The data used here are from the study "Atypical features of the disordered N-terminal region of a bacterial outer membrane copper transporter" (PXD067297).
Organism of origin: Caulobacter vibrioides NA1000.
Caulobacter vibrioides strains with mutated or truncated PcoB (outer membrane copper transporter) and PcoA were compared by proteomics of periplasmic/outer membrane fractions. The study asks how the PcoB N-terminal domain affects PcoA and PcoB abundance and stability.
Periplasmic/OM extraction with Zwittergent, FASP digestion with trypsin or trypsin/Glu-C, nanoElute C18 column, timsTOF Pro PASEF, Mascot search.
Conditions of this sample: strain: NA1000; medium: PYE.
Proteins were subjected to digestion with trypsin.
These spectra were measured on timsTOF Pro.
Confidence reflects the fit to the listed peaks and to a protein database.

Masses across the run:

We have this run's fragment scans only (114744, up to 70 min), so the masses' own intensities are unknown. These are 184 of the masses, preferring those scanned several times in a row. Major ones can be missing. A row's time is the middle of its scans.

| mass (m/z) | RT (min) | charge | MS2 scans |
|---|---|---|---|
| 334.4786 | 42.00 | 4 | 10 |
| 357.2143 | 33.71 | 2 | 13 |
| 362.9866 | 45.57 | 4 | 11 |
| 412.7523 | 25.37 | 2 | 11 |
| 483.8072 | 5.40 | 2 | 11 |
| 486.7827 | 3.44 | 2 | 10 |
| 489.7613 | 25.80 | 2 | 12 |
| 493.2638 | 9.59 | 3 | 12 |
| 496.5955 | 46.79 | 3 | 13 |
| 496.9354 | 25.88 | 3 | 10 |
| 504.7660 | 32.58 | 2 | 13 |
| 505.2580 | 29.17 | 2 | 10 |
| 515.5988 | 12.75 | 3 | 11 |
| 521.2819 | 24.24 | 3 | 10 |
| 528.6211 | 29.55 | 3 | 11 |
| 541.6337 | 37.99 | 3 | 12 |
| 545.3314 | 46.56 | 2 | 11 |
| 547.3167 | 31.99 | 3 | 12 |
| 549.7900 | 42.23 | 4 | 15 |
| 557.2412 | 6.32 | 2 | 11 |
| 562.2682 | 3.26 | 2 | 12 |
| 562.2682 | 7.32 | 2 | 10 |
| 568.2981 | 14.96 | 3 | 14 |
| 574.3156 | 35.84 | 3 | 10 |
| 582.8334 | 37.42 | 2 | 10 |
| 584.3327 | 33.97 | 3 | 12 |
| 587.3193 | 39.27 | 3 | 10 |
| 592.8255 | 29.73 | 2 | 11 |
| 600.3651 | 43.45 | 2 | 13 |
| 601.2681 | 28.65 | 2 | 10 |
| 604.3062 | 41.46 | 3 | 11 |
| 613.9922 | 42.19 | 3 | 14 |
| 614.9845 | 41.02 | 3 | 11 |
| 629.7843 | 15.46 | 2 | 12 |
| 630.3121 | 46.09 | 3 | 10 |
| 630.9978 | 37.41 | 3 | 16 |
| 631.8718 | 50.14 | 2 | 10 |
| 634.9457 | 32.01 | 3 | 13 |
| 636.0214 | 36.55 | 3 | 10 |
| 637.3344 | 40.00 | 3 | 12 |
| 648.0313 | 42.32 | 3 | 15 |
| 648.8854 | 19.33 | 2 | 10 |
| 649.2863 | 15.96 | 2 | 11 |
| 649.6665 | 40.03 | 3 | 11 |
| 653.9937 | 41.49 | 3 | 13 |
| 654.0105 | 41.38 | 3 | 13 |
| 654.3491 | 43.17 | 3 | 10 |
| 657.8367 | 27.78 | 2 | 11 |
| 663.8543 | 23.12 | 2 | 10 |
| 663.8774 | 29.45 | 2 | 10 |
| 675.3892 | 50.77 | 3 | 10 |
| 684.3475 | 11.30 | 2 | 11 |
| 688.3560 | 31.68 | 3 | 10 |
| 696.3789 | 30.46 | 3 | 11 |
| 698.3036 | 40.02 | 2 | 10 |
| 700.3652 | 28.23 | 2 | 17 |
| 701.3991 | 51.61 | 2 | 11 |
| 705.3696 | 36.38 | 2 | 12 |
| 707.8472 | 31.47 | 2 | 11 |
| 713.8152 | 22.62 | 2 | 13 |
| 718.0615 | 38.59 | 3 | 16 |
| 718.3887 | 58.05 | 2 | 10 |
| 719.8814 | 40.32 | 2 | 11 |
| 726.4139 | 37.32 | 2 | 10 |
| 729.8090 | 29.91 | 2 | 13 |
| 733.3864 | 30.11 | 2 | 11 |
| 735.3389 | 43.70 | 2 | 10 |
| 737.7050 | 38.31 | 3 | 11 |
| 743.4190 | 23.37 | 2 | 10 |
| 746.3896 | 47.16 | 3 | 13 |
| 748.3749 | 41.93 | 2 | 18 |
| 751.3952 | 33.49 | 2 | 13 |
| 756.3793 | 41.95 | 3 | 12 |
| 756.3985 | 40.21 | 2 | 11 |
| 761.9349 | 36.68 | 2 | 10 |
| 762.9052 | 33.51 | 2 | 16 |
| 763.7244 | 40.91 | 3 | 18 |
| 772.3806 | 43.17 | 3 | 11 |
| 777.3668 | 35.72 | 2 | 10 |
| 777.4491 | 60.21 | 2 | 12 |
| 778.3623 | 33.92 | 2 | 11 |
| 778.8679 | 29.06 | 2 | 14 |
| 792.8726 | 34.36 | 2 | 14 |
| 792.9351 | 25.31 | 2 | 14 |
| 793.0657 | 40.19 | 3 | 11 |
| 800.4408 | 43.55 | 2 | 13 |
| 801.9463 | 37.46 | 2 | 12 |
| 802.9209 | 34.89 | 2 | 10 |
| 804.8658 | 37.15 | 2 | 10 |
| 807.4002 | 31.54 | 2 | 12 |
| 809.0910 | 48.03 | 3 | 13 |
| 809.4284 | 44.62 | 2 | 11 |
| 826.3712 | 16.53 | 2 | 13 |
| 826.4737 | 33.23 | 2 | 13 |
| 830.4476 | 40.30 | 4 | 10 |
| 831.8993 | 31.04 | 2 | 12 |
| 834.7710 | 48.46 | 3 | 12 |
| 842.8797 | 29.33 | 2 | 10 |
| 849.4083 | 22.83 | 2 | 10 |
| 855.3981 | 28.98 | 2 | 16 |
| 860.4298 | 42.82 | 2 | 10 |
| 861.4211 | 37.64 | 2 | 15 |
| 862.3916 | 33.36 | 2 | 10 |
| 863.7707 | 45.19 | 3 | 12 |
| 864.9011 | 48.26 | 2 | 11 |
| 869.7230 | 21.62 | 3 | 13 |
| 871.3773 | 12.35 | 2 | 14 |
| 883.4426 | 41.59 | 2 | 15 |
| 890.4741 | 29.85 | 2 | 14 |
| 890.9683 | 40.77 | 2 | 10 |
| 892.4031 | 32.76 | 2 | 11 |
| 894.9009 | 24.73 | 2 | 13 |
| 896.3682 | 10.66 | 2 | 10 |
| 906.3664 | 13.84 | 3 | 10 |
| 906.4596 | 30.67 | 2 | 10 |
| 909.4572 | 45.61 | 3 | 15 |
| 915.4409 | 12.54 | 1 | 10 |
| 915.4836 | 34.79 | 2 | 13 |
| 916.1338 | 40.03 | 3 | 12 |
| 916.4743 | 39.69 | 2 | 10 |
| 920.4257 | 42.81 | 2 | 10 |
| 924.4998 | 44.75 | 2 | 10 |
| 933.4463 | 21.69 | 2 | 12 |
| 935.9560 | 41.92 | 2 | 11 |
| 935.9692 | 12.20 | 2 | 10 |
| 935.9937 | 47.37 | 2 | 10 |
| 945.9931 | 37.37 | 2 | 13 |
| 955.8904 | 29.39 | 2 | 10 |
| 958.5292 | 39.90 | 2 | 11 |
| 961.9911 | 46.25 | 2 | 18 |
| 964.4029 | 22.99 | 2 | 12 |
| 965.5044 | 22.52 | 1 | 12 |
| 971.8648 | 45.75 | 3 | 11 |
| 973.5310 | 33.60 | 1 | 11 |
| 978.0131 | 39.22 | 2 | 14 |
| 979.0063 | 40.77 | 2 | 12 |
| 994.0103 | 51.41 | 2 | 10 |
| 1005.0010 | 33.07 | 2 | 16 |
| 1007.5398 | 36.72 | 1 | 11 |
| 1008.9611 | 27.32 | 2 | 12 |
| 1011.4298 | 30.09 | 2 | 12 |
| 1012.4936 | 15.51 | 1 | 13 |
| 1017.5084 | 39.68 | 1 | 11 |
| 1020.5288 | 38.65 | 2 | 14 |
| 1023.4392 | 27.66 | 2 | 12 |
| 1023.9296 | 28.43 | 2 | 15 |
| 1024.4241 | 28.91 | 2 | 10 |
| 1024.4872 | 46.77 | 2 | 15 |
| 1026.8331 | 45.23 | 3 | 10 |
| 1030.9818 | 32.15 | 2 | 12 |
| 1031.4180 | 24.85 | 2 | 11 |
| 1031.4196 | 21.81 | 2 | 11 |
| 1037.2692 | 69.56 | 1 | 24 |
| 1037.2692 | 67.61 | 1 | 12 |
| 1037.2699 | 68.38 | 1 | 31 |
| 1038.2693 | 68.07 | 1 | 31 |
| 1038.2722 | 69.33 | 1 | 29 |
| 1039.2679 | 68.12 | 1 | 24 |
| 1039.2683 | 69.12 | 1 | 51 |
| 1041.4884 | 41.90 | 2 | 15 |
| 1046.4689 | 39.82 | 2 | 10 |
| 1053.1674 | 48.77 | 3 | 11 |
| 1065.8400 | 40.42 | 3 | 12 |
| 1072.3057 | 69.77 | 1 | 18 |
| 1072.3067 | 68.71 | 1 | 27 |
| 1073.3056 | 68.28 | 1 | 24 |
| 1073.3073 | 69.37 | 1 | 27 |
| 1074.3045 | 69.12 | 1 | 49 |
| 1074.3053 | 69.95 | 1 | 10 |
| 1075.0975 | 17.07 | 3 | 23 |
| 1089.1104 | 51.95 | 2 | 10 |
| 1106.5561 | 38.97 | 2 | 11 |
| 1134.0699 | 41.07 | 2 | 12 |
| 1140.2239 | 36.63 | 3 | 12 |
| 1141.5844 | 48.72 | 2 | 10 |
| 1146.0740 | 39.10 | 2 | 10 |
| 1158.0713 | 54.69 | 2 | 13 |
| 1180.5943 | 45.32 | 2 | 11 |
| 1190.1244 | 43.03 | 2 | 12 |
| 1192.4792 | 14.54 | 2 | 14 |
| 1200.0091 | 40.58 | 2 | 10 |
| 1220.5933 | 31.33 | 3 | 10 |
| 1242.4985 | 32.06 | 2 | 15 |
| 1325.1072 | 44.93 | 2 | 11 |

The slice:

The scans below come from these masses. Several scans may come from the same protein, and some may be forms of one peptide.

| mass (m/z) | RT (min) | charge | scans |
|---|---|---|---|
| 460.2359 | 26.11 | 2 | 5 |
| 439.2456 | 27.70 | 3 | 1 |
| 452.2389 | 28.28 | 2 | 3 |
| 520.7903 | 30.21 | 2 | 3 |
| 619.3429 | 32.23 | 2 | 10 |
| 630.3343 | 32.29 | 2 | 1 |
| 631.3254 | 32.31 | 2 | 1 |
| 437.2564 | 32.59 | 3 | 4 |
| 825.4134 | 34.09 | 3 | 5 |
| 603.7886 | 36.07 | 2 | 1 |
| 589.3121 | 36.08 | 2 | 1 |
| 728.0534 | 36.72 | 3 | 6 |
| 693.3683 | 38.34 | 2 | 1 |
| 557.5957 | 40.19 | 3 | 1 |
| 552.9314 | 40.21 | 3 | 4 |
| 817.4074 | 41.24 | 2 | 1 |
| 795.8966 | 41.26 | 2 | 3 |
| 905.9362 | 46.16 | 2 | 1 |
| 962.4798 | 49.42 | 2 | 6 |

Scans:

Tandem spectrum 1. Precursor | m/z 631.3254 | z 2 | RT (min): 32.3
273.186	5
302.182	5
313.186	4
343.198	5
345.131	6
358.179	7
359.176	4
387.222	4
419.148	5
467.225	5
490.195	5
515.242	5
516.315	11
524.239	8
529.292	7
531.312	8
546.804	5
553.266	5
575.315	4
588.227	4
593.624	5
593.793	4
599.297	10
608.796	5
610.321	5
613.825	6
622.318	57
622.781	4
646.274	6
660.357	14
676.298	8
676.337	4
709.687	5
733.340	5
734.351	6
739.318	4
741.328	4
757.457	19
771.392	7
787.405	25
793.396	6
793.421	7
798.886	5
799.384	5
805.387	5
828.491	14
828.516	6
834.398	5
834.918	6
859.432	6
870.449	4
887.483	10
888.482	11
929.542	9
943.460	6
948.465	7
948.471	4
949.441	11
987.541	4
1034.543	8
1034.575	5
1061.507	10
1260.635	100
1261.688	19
Sequence: no confident match

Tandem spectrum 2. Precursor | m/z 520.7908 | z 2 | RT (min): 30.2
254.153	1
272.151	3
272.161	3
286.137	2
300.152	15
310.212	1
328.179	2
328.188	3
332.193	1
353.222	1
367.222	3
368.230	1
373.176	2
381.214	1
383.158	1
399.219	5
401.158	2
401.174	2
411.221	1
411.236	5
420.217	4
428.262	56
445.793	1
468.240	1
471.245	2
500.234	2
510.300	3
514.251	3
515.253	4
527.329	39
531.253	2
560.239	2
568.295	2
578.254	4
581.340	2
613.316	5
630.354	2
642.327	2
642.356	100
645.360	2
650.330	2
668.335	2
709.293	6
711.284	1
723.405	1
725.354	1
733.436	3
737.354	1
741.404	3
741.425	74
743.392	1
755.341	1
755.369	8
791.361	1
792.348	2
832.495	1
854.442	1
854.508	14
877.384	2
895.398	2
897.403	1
Sequence: GEIVDVPVGR - 99%
Annotation: 272.161 is a3; 300.152 is b3; 328.188 is internal IVD; 381.214 is b4-H2O; 399.219 is b4; 411.221 is internal VDVP; 411.236 is y4-NH3; 428.262 is y4; 510.300 is y5-NH3; 514.251 is b5; 527.329 is y5; 613.316 is b6; 642.356 is y6; 741.425 is y7; 854.508 is y8

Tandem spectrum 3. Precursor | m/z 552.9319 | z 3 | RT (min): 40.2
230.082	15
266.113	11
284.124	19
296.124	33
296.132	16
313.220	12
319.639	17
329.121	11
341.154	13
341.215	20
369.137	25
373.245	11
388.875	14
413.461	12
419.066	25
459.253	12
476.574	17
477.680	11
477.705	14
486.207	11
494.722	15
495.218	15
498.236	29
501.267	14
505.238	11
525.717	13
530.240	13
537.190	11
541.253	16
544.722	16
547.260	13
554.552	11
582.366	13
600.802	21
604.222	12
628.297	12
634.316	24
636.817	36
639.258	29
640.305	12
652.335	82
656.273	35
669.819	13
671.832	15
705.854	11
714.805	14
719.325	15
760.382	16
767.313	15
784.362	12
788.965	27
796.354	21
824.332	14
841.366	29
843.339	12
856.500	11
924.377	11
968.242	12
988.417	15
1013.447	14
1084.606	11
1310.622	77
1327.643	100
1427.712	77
Sequence: DNVGAVIFGQDQEIK and an aluminium ion in place of three protons (+23.958 Da), position not fixed by the fragments - 40%
Annotation: 319.639 is y5-H2O²⁺; 369.137 is b4-NH3; 476.574 is y13³⁺; 486.207 is y8-NH3²⁺; 494.722 is y8²⁺; 495.218 is y8²⁺ M+1; 541.253 is y4; 547.260 is prec-NH3³⁺; 600.802 is y10²⁺; 639.258 is y5-NH3; 652.335 is b7-NH3; 656.273 is y5; 705.854 is y13-NH3²⁺; 767.313 is y6-NH3; 824.332 is y7-NH3; 841.366 is y7; 988.417 is y8; 1310.622 is y12-H2O; 1427.712 is y13

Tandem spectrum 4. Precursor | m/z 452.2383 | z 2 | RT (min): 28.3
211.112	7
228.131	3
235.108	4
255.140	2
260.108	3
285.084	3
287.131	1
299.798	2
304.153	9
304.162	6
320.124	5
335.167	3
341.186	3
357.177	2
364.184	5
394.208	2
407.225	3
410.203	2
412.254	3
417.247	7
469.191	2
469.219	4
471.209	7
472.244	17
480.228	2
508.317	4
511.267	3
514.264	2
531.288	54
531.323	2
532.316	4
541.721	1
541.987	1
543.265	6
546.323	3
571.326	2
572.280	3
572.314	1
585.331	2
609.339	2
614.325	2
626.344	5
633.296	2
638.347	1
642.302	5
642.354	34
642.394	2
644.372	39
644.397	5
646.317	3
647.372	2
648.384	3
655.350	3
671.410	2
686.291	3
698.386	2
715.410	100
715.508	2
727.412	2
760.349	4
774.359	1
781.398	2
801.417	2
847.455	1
Sequence: GMALNLER - 99%
Annotation: 260.108 is b3; 287.131 is y2-NH3; 304.162 is y2; 357.177 is internal NLE; 412.254 is internal ALNL; 417.247 is y3; 469.219 is b5-H2O; 514.264 is y4-NH3; 531.288 is y4; 644.372 is y5; 698.386 is y6-NH3; 715.410 is y6

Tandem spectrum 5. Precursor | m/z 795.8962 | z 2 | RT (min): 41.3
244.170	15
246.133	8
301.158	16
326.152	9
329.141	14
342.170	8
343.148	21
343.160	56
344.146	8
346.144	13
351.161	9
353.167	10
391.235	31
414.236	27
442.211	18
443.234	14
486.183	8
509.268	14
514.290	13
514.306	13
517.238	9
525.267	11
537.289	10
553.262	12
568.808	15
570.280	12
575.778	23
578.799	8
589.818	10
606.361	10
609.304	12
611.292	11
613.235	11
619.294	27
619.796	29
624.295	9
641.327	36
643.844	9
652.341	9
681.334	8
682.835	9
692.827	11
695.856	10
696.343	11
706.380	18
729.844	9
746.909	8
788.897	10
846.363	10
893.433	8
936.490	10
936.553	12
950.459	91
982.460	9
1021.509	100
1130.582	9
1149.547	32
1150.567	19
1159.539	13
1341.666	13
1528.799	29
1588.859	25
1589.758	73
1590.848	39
Sequence: LDNVQAGEMLEFPK - 90%
Annotation: 329.141 is internal DNV; 343.160 is b3; 391.235 is y3; 553.262 is b5-NH3; 570.280 is b5; 624.295 is b6-NH3; 641.327 is b6; 893.433 is y7; 950.459 is y8; 1021.509 is y9; 1149.547 is y10

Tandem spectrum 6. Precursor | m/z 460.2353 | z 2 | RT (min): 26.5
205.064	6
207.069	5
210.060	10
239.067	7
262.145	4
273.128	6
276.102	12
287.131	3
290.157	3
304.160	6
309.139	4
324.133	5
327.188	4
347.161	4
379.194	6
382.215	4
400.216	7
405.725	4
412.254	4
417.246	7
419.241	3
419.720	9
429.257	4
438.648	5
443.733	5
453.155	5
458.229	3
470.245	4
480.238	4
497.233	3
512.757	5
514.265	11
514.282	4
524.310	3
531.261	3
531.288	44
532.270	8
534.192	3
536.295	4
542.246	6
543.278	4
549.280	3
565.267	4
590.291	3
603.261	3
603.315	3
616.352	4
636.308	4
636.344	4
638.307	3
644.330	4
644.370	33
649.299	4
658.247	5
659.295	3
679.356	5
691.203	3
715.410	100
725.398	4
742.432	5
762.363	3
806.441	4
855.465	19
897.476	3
Against scan 4, this peptide measures about 15.99 Da heavier. Recurring here: that scan's y2, y3, y4, y5 and y6. Shifted by that mass: that scan's b3 to 276.102.
Sequence: GM[Oxidation]ALNLER - 99%
Annotation: 205.064 is b2; 276.102 is b3; 287.131 is y2-NH3; 304.160 is y2; 400.216 is y3-NH3; 412.254 is internal ALNL; 417.246 is y3; 514.265 is y4-NH3; 531.288 is y4; 644.370 is y5; 715.410 is y6

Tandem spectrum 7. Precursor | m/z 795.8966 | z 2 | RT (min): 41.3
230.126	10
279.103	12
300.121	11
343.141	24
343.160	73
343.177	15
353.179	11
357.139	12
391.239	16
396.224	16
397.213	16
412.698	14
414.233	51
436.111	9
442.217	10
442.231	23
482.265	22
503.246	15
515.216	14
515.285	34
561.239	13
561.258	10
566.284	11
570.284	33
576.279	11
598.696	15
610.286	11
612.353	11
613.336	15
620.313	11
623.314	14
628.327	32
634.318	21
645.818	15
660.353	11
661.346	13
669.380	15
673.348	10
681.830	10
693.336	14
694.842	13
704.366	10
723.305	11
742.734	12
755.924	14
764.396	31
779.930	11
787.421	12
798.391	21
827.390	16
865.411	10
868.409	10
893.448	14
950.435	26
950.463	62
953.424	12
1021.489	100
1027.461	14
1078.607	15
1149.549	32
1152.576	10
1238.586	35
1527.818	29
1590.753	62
Same precursor as scan 5 and at about the same time. Shared peaks include scan 5's b3, b5, y3, y7, y8, y9 and y10.
Sequence: LDNVQAGEMLEFPK - 99%
Annotation: 343.160 is b3; 391.239 is y3; 414.233 is a4; 442.231 is b4; 503.246 is y4-NH3; 566.284 is y10-H2O²⁺; 570.284 is b5; 623.314 is b6-H2O; 681.830 is y12²⁺; 764.396 is y6; 827.390 is b8; 893.448 is y7; 950.463 is y8; 1021.489 is y9; 1149.549 is y10

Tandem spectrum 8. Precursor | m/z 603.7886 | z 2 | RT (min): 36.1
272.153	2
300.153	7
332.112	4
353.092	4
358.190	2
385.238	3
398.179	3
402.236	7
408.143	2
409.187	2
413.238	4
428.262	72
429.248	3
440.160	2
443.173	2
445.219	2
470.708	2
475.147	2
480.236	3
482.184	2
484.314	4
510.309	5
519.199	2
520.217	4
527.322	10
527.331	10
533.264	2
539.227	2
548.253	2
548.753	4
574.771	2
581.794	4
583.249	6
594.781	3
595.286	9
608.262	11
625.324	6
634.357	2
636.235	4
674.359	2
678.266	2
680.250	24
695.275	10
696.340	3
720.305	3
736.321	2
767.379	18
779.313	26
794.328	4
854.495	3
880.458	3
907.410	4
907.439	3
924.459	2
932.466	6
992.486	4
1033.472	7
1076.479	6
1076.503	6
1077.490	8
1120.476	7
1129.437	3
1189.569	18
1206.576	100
Against scan 2, the neutral mass is about 166.00 Da heavier. Recurring here: scan 2's y4 and y5. Shifted by that mass: scan 2's b5 to 680.250 (b6 here), b6 to 779.313 (b7 here), y7 to 907.410 (y8 here).
Sequence: LGEIVDVPVGR plus an iron(III) ion in place of three protons (+52.911 Da), site not determined - 90%
Annotation: 300.153 is b3; 413.238 is b4; 428.262 is y4; 510.309 is y5-NH3; 527.331 is y5; 594.781 is prec-H2O²⁺; 595.286 is prec-NH3²⁺; 680.250 is b6; 695.275 is y6; 779.313 is b7; 794.328 is y7; 907.410 is y8; 1076.479 is y10-NH3; 1077.490 is y10-NH3 M+1

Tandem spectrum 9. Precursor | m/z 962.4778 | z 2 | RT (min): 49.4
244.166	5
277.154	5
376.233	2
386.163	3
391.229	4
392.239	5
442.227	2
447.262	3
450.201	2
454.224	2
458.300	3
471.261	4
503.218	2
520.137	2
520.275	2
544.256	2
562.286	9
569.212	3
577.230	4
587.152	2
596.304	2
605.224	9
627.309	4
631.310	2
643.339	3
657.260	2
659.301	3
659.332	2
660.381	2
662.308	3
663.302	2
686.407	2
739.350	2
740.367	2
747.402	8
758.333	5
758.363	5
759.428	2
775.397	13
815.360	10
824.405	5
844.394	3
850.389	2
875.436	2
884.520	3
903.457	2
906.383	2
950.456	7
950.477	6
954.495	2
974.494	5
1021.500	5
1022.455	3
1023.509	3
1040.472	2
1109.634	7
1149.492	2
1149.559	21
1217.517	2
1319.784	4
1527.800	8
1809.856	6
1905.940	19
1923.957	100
Compared with scan 7, this peptide measures about 333.16 Da heavier. Recurring here: that scan's y3, y8, y9 and y10. Moved by the same mass: that scan's b4 to 775.397 (b7 here), b5 to 903.457 (b8 here).
Sequence: IYGLDNVQAGEMLEFPK - 99%
Annotation: 244.166 is y2; 277.154 is b2; 386.163 is internal QAGE; 391.229 is y3; 442.227 is internal LDNV; 447.262 is b4; 503.218 is internal EMLE; 520.275 is y4; 562.286 is b5; 659.301 is b6-NH3; 739.350 is y13²⁺; 747.402 is a7; 758.363 is b7-NH3; 775.397 is b7; 824.405 is y15²⁺; 875.436 is y7-H2O; 903.457 is b8; 950.456 is y8; 974.494 is b9; 1021.500 is y9; 1149.559 is y10; 1923.957 is prec
Probably co-isolated: LDC[Carbamidomethyl]DTPLPQPLDALTVR, 2+, precursor 962.49. Ions: 605.224 is b5; 815.360 is b7; 884.520 is y8; 1040.472 is b9; 1109.634 is y10

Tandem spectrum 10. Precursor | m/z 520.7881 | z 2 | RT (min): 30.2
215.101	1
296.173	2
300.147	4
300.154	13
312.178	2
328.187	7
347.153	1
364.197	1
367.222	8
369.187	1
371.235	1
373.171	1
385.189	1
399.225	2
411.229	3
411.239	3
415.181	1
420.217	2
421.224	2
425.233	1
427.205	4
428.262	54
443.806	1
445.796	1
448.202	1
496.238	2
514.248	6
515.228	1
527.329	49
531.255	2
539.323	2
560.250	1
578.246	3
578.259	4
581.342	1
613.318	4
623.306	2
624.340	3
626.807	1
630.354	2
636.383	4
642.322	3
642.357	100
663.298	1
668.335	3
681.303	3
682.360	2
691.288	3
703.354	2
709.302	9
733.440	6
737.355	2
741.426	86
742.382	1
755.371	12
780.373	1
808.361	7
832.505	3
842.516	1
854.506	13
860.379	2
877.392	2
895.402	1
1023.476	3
The same precursor as scan 2 and at about the same time. Shared peaks include that scan's b4, b5, b6, y4, y5, y6, y7 and y8.
Sequence: GEIVDVPVGR - 99%
Annotation: 215.101 is internal VD; 300.154 is b3; 328.187 is internal IVD; 399.225 is b4; 411.239 is y4-NH3; 428.262 is y4; 496.238 is b5-H2O; 514.248 is b5; 527.329 is y5; 613.318 is b6; 624.340 is y6-H2O; 642.357 is y6; 741.426 is y7; 854.506 is y8

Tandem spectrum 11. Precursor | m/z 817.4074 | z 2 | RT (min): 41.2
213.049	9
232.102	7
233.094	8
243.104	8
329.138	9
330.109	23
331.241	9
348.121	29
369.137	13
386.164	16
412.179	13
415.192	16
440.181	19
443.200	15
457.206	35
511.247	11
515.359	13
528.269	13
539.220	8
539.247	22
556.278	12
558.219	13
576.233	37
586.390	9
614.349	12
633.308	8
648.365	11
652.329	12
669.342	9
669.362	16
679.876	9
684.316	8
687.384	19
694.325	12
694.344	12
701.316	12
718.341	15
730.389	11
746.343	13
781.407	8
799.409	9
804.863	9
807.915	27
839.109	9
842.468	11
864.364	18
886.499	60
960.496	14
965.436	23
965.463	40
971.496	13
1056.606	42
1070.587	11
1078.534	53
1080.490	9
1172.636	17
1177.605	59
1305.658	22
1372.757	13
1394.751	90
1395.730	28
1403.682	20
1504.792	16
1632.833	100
Sequence: DNVGAVIFGQDQ[Deamidated]EIK - 75%
Annotation: 213.049 is b2-NH3; 369.137 is b4-NH3; 386.164 is b4; 440.181 is b5-NH3; 457.206 is b5; 539.247 is b6-NH3; 556.278 is b6; 633.308 is y5; 652.329 is b7-NH3; 669.362 is b7; 799.409 is b8-NH3; 965.463 is y8; 1078.534 is y9; 1177.605 is y10; 1305.658 is y12

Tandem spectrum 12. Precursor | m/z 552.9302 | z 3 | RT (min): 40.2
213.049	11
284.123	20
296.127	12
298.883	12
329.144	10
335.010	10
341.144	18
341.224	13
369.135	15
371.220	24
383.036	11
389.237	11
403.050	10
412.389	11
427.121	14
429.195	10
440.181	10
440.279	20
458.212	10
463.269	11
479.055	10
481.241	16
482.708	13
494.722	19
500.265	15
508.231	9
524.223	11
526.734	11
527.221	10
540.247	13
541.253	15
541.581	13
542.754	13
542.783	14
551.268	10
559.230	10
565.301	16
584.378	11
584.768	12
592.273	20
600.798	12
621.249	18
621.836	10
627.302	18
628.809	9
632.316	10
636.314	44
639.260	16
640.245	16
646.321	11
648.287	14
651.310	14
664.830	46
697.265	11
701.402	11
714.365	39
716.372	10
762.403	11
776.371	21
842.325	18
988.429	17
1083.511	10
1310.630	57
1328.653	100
Sequence: DNVGAVIFGQDQEIK, carrying an aluminium ion in place of three protons (+23.958 Da) at an undetermined site - 90%
Annotation: 213.049 is b2-NH3; 329.144 is b3; 369.135 is b4-NH3; 440.181 is b5-NH3; 494.722 is y8²⁺; 524.223 is y4-NH3; 541.253 is y4; 542.754 is y9-NH3²⁺; 551.268 is y9²⁺; 592.273 is y10-NH3²⁺; 600.798 is y10²⁺; 627.302 is y11-H2O²⁺; 636.314 is y11²⁺; 639.260 is y5-NH3; 664.830 is y12²⁺; 714.365 is y13²⁺; 988.429 is y8; 1083.511 is y9-H2O; 1310.630 is y12-H2O; 1328.653 is y12

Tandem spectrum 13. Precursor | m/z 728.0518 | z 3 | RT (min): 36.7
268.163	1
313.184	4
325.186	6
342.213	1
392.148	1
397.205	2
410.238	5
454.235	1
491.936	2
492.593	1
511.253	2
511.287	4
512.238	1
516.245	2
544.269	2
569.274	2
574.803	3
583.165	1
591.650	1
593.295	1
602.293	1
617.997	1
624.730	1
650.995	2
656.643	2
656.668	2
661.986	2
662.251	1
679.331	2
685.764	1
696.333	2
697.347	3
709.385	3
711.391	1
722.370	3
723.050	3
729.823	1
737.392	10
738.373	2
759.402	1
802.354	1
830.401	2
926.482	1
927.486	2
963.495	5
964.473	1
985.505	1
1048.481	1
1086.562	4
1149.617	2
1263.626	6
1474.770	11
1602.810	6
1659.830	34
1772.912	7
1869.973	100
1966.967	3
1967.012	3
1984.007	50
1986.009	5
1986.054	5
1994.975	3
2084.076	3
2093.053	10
Sequence: VVNPLGEPIDGKGPIQYTER - 99%
Annotation: 268.163 is internal PLG; 313.184 is b3; 325.186 is internal NPL; 397.205 is internal PLGE; 410.238 is b4; 511.287 is internal PIDGK; 574.803 is y10²⁺; 696.333 is y5; 709.385 is b7; 722.370 is prec-NH3³⁺; 737.392 is y13²⁺; 926.482 is y17-H2O²⁺; 963.495 is y8; 1263.626 is y11; 1602.810 is y14; 1659.830 is y15; 1772.912 is y16; 1869.973 is y17; 1966.967 is y18-NH3; 1984.007 is y18

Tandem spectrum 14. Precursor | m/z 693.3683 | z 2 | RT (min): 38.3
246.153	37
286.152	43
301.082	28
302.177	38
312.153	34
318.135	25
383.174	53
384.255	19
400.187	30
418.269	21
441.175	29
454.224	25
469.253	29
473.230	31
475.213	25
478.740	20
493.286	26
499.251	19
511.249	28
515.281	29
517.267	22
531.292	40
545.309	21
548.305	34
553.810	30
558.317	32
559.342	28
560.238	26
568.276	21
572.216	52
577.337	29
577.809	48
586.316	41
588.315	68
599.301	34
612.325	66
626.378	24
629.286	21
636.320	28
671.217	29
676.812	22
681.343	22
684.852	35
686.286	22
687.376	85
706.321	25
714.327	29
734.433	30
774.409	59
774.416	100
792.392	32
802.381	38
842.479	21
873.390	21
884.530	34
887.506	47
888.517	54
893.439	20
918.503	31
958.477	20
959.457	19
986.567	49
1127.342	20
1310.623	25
Sequence: DVGQVLSVGDGIAR - 99%
Annotation: 246.153 is y2; 400.187 is b4; 499.251 is b5; 531.292 is y5; 577.809 is y12-NH3²⁺; 586.316 is y12²⁺; 588.315 is y6; 612.325 is b6; 684.852 is prec-NH3²⁺; 687.376 is y7; 774.409 is y8; 887.506 is y9; 986.567 is y10

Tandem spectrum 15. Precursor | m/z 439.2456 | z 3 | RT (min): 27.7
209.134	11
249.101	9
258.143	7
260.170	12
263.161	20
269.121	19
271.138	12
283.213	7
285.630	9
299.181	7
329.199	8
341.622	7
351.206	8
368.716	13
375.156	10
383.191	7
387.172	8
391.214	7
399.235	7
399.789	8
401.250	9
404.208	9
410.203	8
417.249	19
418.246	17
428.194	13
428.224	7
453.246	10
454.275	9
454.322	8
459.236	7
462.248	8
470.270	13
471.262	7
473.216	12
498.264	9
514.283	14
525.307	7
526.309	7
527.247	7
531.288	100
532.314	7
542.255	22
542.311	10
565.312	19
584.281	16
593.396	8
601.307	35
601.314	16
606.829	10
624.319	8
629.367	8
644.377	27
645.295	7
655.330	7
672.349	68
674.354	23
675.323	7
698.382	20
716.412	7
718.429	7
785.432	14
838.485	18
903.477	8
Compared with scan 4, the neutral mass is about 412.25 Da heavier. Recurring here: that scan's y3, y4 and y5. Moved by the same mass: scan 4's b3 to 672.349 (b7 here).
Sequence: AGVK[Carbamidomethyl]GMALNLER - 65%; alternatively [Carbamidomethyl]-AGVKGMALNLER - 10%
Annotation for the first candidate: 399.235 is y3-H2O; 417.249 is y3; 453.246 is b5-NH3; 470.270 is b5; 498.264 is b10-NH3²⁺; 531.288 is y4; 584.281 is b6-NH3; 601.314 is b6; 644.377 is y5; 655.330 is b7-NH3; 672.349 is b7; 698.382 is y6-NH3; 785.432 is b8; 903.477 is y8

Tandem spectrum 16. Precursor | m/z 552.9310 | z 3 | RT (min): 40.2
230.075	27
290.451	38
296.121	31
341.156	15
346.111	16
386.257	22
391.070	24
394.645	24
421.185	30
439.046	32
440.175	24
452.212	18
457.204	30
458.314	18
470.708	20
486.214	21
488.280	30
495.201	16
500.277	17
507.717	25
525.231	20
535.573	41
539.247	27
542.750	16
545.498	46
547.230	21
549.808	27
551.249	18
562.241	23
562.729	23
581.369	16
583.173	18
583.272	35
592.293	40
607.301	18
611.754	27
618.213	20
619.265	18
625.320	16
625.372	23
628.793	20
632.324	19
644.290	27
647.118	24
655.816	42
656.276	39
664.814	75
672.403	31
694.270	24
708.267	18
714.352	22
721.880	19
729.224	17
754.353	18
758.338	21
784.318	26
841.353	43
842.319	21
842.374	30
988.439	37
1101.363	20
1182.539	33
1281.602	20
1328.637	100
Sequence: DNVGAVIFGQDQEIK + an aluminium ion in place of three protons (+23.958 Da) (site open) - 40%
Annotation: 230.075 is b2; 421.185 is y7²⁺; 440.175 is b5-NH3; 457.204 is b5; 486.214 is y8-NH3²⁺; 500.277 is y4-NH3; 539.247 is b6-NH3; 542.750 is y9-NH3²⁺; 551.249 is y9²⁺; 592.293 is y10-NH3²⁺; 655.816 is y12-H2O²⁺; 656.276 is y5; 664.814 is y12²⁺; 714.352 is y13²⁺; 841.353 is y7; 988.439 is y8; 1328.637 is y12

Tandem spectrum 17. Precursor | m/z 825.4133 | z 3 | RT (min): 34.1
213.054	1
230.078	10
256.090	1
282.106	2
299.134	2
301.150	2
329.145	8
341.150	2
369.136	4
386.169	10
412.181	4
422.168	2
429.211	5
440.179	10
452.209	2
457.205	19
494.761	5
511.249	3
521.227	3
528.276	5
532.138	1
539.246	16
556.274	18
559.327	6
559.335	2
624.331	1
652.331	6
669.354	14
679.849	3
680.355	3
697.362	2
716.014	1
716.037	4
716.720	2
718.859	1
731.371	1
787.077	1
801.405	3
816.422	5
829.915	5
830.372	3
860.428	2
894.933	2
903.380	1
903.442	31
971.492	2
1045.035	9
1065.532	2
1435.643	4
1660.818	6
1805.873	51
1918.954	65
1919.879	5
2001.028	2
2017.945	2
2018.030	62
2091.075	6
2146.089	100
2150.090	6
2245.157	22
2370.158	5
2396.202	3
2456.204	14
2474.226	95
Against scan 12, this peptide measures about 817.45 Da heavier. Shared peaks include scan 12's b3. Moved by the same mass, divided by the ion's charge: that scan's y8 to 1805.873 (y15 here), y8²⁺ to 903.442 (y15²⁺ here), y11²⁺ to 1045.035 (y18²⁺ here), y12 to 2146.089 (y19 here).
Sequence: DNVGAVIFGQDQEIKEGDEVRR - 99%
Annotation: 213.054 is b2-NH3; 230.078 is b2; 301.150 is a3; 329.145 is b3; 369.136 is b4-NH3; 386.169 is b4; 429.211 is a5; 440.179 is b5-NH3; 457.205 is b5; 494.761 is y8²⁺; 528.276 is a6; 539.246 is b6-NH3; 556.274 is b6; 559.327 is y4; 652.331 is b7-NH3; 669.354 is b7; 679.849 is y11²⁺; 680.355 is y11²⁺ M+1; 716.037 is y19³⁺; 731.371 is y6; 801.405 is y13²⁺; 816.422 is b8; 829.915 is y14²⁺; 860.428 is y7; 894.933 is y15-NH3²⁺; 903.442 is y15²⁺; 971.492 is y8-NH3; 1045.035 is y18²⁺; 1805.873 is y15; 1918.954 is y16; 2001.028 is y17-NH3; 2018.030 is y17; 2146.089 is y19; 2245.157 is y20; 2474.226 is prec

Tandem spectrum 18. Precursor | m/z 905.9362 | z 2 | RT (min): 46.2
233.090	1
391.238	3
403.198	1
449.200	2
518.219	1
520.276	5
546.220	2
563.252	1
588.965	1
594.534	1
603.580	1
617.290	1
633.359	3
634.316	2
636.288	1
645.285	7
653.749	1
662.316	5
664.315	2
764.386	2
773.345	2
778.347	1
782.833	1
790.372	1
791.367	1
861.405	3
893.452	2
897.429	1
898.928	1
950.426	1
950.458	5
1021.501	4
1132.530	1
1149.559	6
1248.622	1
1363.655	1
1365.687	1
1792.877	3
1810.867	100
Compared with scan 9, the neutral mass is about 113.08 Da lighter. Recurring here: scan 9's y3, y4, y8, y9 and y10. Shifted by that mass: that scan's b5 to 449.200 (b4 here), b7 to 662.316 (b6 here), b8 to 790.372 (b7 here), b9 to 861.405 (b8 here).
Sequence: YGLDNVQAGEMLEFPK - 99%
Annotation: 391.238 is y3; 449.200 is b4; 520.276 is y4; 546.220 is b5-NH3; 563.252 is b5; 633.359 is y5; 634.316 is a6; 645.285 is b6-NH3; 662.316 is b6; 773.345 is b7-NH3; 790.372 is b7; 861.405 is b8; 893.452 is y7; 897.429 is prec-NH3²⁺; 950.458 is y8; 1021.501 is y9; 1132.530 is y10-NH3; 1149.559 is y10; 1248.622 is y11; 1810.867 is prec

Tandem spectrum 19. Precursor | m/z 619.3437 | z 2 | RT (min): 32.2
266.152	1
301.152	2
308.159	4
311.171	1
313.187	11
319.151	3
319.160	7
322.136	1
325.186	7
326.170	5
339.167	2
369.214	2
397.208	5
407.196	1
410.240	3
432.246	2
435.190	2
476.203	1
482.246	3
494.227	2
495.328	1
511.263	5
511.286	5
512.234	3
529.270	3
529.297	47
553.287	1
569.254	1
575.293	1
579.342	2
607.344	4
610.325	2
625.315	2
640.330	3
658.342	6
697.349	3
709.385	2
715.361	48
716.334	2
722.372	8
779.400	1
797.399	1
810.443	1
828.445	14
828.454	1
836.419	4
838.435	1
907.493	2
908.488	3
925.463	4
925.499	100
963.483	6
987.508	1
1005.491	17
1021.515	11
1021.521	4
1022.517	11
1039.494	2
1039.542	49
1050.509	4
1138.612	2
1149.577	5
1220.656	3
Against scan 13, the neutral mass is about 944.46 Da lighter. Shared peaks include that scan's b3, b4 and b7. Moved by the same mass: scan 13's y11 to 319.160 (y3 here), y14 to 658.342 (y6 here), y15 to 715.361 (y7 here), y16 to 828.445 (y8 here), y17 to 925.499 (y9 here).
Sequence: VVNPLGEPIDGK - 99%
Annotation: 301.152 is y3-H2O; 311.171 is internal VNP; 313.187 is b3; 319.160 is y3; 325.186 is internal NPL; 326.170 is internal PID; 397.208 is internal PLGE; 410.240 is b4; 432.246 is y4; 511.286 is y5-H2O; 529.297 is y5; 607.344 is internal PLGEPI; 640.330 is y6-H2O; 658.342 is y6; 697.349 is y7-H2O; 709.385 is b7; 715.361 is y7; 810.443 is y8-H2O; 828.445 is y8; 907.493 is y9-H2O; 925.499 is y9; 1021.521 is y10-H2O; 1022.517 is y10-NH3; 1039.542 is y10; 1138.612 is y11

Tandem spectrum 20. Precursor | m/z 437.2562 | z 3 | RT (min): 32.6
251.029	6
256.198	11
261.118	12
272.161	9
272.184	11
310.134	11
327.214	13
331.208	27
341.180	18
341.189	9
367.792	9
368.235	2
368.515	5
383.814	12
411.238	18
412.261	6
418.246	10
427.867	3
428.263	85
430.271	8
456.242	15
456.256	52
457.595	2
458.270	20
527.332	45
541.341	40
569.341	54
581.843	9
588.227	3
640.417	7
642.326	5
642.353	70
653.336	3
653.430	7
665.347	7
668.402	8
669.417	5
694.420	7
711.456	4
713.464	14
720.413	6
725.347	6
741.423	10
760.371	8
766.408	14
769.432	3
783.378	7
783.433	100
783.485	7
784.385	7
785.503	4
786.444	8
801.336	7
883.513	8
Compared with scan 2, the neutral mass is about 269.18 Da heavier. The peaks in common include scan 2's y4, y5, y6 and y7. Shifted by that mass: scan 2's b3 to 569.341 (b5 here), b4 to 668.402 (b6 here), b5 to 783.433 (b7 here).
Sequence: RLGEIVDVPVGR - 99%
Annotation: 327.214 is b3; 331.208 is y3; 411.238 is y4-NH3; 428.263 is y4; 456.256 is b4; 527.332 is y5; 541.341 is a5; 569.341 is b5; 640.417 is a6; 642.353 is y6; 668.402 is b6; 741.423 is y7; 766.408 is b7-NH3; 783.433 is b7

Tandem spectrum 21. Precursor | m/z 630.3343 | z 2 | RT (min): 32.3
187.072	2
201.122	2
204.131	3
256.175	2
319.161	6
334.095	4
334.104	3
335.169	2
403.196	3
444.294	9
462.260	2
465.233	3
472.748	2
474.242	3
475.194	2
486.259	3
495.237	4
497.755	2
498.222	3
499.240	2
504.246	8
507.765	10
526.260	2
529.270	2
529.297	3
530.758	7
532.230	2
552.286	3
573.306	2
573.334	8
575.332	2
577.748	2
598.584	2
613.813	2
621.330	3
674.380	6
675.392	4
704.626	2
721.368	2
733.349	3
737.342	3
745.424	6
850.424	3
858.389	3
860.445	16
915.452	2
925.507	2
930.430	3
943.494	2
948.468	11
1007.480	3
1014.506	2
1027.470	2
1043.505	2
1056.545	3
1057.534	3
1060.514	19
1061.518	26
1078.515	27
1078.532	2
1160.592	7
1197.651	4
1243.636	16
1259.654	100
Compared with scan 19, the neutral mass is about 21.98 Da heavier. The peaks in common include that scan's y3 and y5. Moved by the same mass: that scan's y7 to 737.342, y8 to 850.424, y10 to 1061.518, y11 to 1160.592.
Sequence: VVNPLGEPIDGK plus a sodium ion in place of a proton (+21.982 Da), site not determined - 90%
Annotation: 204.131 is y2; 319.161 is y3; 465.233 is y9-H2O²⁺; 474.242 is y9²⁺; 529.297 is y5; 621.330 is prec-H2O²⁺; 737.342 is y7; 850.424 is y8; 1043.505 is y10-H2O; 1061.518 is y10; 1160.592 is y11; 1259.654 is prec

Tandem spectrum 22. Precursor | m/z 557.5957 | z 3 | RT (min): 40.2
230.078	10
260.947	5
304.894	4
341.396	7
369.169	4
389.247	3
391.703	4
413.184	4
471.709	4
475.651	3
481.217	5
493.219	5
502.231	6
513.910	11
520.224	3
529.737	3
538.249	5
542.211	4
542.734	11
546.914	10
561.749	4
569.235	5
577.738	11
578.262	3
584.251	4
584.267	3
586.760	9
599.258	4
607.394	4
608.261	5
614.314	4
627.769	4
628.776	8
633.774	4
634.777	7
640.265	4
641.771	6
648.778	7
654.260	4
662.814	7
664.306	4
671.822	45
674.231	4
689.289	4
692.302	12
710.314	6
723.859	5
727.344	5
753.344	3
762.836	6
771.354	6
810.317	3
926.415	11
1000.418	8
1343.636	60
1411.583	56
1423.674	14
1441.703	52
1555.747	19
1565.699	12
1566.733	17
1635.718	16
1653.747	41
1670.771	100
Sequence: no reliable match

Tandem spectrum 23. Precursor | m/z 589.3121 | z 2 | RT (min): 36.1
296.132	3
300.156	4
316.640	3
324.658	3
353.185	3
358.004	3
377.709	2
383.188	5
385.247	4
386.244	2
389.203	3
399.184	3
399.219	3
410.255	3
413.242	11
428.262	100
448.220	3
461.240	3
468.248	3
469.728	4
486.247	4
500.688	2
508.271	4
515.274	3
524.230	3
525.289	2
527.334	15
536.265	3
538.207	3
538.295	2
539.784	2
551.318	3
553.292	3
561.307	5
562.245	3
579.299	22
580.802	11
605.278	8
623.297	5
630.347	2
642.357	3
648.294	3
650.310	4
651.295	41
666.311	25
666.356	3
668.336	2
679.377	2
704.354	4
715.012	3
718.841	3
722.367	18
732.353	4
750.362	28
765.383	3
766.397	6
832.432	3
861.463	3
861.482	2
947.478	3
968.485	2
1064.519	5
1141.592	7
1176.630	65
Relative to scan 8, this peptide measures about 28.95 Da lighter. Recurring here: scan 8's b3, b4, y4 and y5. Shifted by that mass: that scan's b6 to 651.295, b7 to 750.362, y6 to 666.311, y7 to 765.383.
Sequence: LGEIVDVPVGR plus an aluminium ion in place of three protons (+23.958 Da), site not determined - 90%
Annotation: 300.156 is b3; 324.658 is y6-H2O²⁺; 383.188 is y7²⁺; 385.247 is a4; 413.242 is b4; 428.262 is y4; 527.334 is y5; 580.802 is prec-NH3²⁺; 623.297 is a6; 648.294 is y6-H2O; 651.295 is b6; 666.311 is y6; 722.367 is a7; 732.353 is b7-H2O; 750.362 is b7; 765.383 is y7; 1064.519 is y10

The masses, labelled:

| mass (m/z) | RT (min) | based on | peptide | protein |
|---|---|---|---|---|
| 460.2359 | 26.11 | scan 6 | GM[Oxidation]ALNLER | atpA |
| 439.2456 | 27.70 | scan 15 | AGVK[Carbamidomethyl]GMALNLER (uncertain) | atpA, if the peptide is right |
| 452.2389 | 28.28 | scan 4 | GMALNLER | atpA |
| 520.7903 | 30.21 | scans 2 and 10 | GEIVDVPVGR | atpA |
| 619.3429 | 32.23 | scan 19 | VVNPLGEPIDGK | atpA |
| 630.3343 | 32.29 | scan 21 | VVNPLGEPIDGK, carrying a sodium ion in place of a proton (+21.982 Da) at an undetermined site | atpA |
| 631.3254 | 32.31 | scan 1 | unassigned | - |
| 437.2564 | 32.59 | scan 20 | RLGEIVDVPVGR | atpA |
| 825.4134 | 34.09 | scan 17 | DNVGAVIFGQDQEIKEGDEVRR | atpA |
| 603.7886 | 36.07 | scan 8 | LGEIVDVPVGR with an iron(III) ion in place of three protons (+52.911 Da); the site is not settled | atpA |
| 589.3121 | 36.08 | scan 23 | LGEIVDVPVGR, carrying an aluminium ion in place of three protons (+23.958 Da) at an undetermined site | atpA |
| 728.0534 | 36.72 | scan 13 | VVNPLGEPIDGKGPIQYTER | atpA |
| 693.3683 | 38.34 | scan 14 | DVGQVLSVGDGIAR | atpA |
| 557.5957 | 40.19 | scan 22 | unassigned | - |
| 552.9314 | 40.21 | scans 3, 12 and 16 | DNVGAVIFGQDQEIK, carrying an aluminium ion in place of three protons (+23.958 Da) at an undetermined site | atpA |
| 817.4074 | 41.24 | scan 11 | DNVGAVIFGQDQ[Deamidated]EIK (uncertain) | atpA, if the peptide is right |
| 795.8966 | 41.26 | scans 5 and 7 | LDNVQAGEMLEFPK | atpA |
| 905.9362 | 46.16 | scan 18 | YGLDNVQAGEMLEFPK | atpA |
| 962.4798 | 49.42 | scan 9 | IYGLDNVQAGEMLEFPK | atpA |

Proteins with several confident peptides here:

- Scans 2, 4, 5, 6, 7, 8, 9, 10, 12, 13, 14, 17, 18, 19, 20, 21 and 23: 12 peptides of ATP synthase subunit alpha (atpA, B8H5I2). These scans cover residues 27-57, 62-102 and 108-127 of its 510 residues. Scans 3, 11, 15 and 16 may belong here too.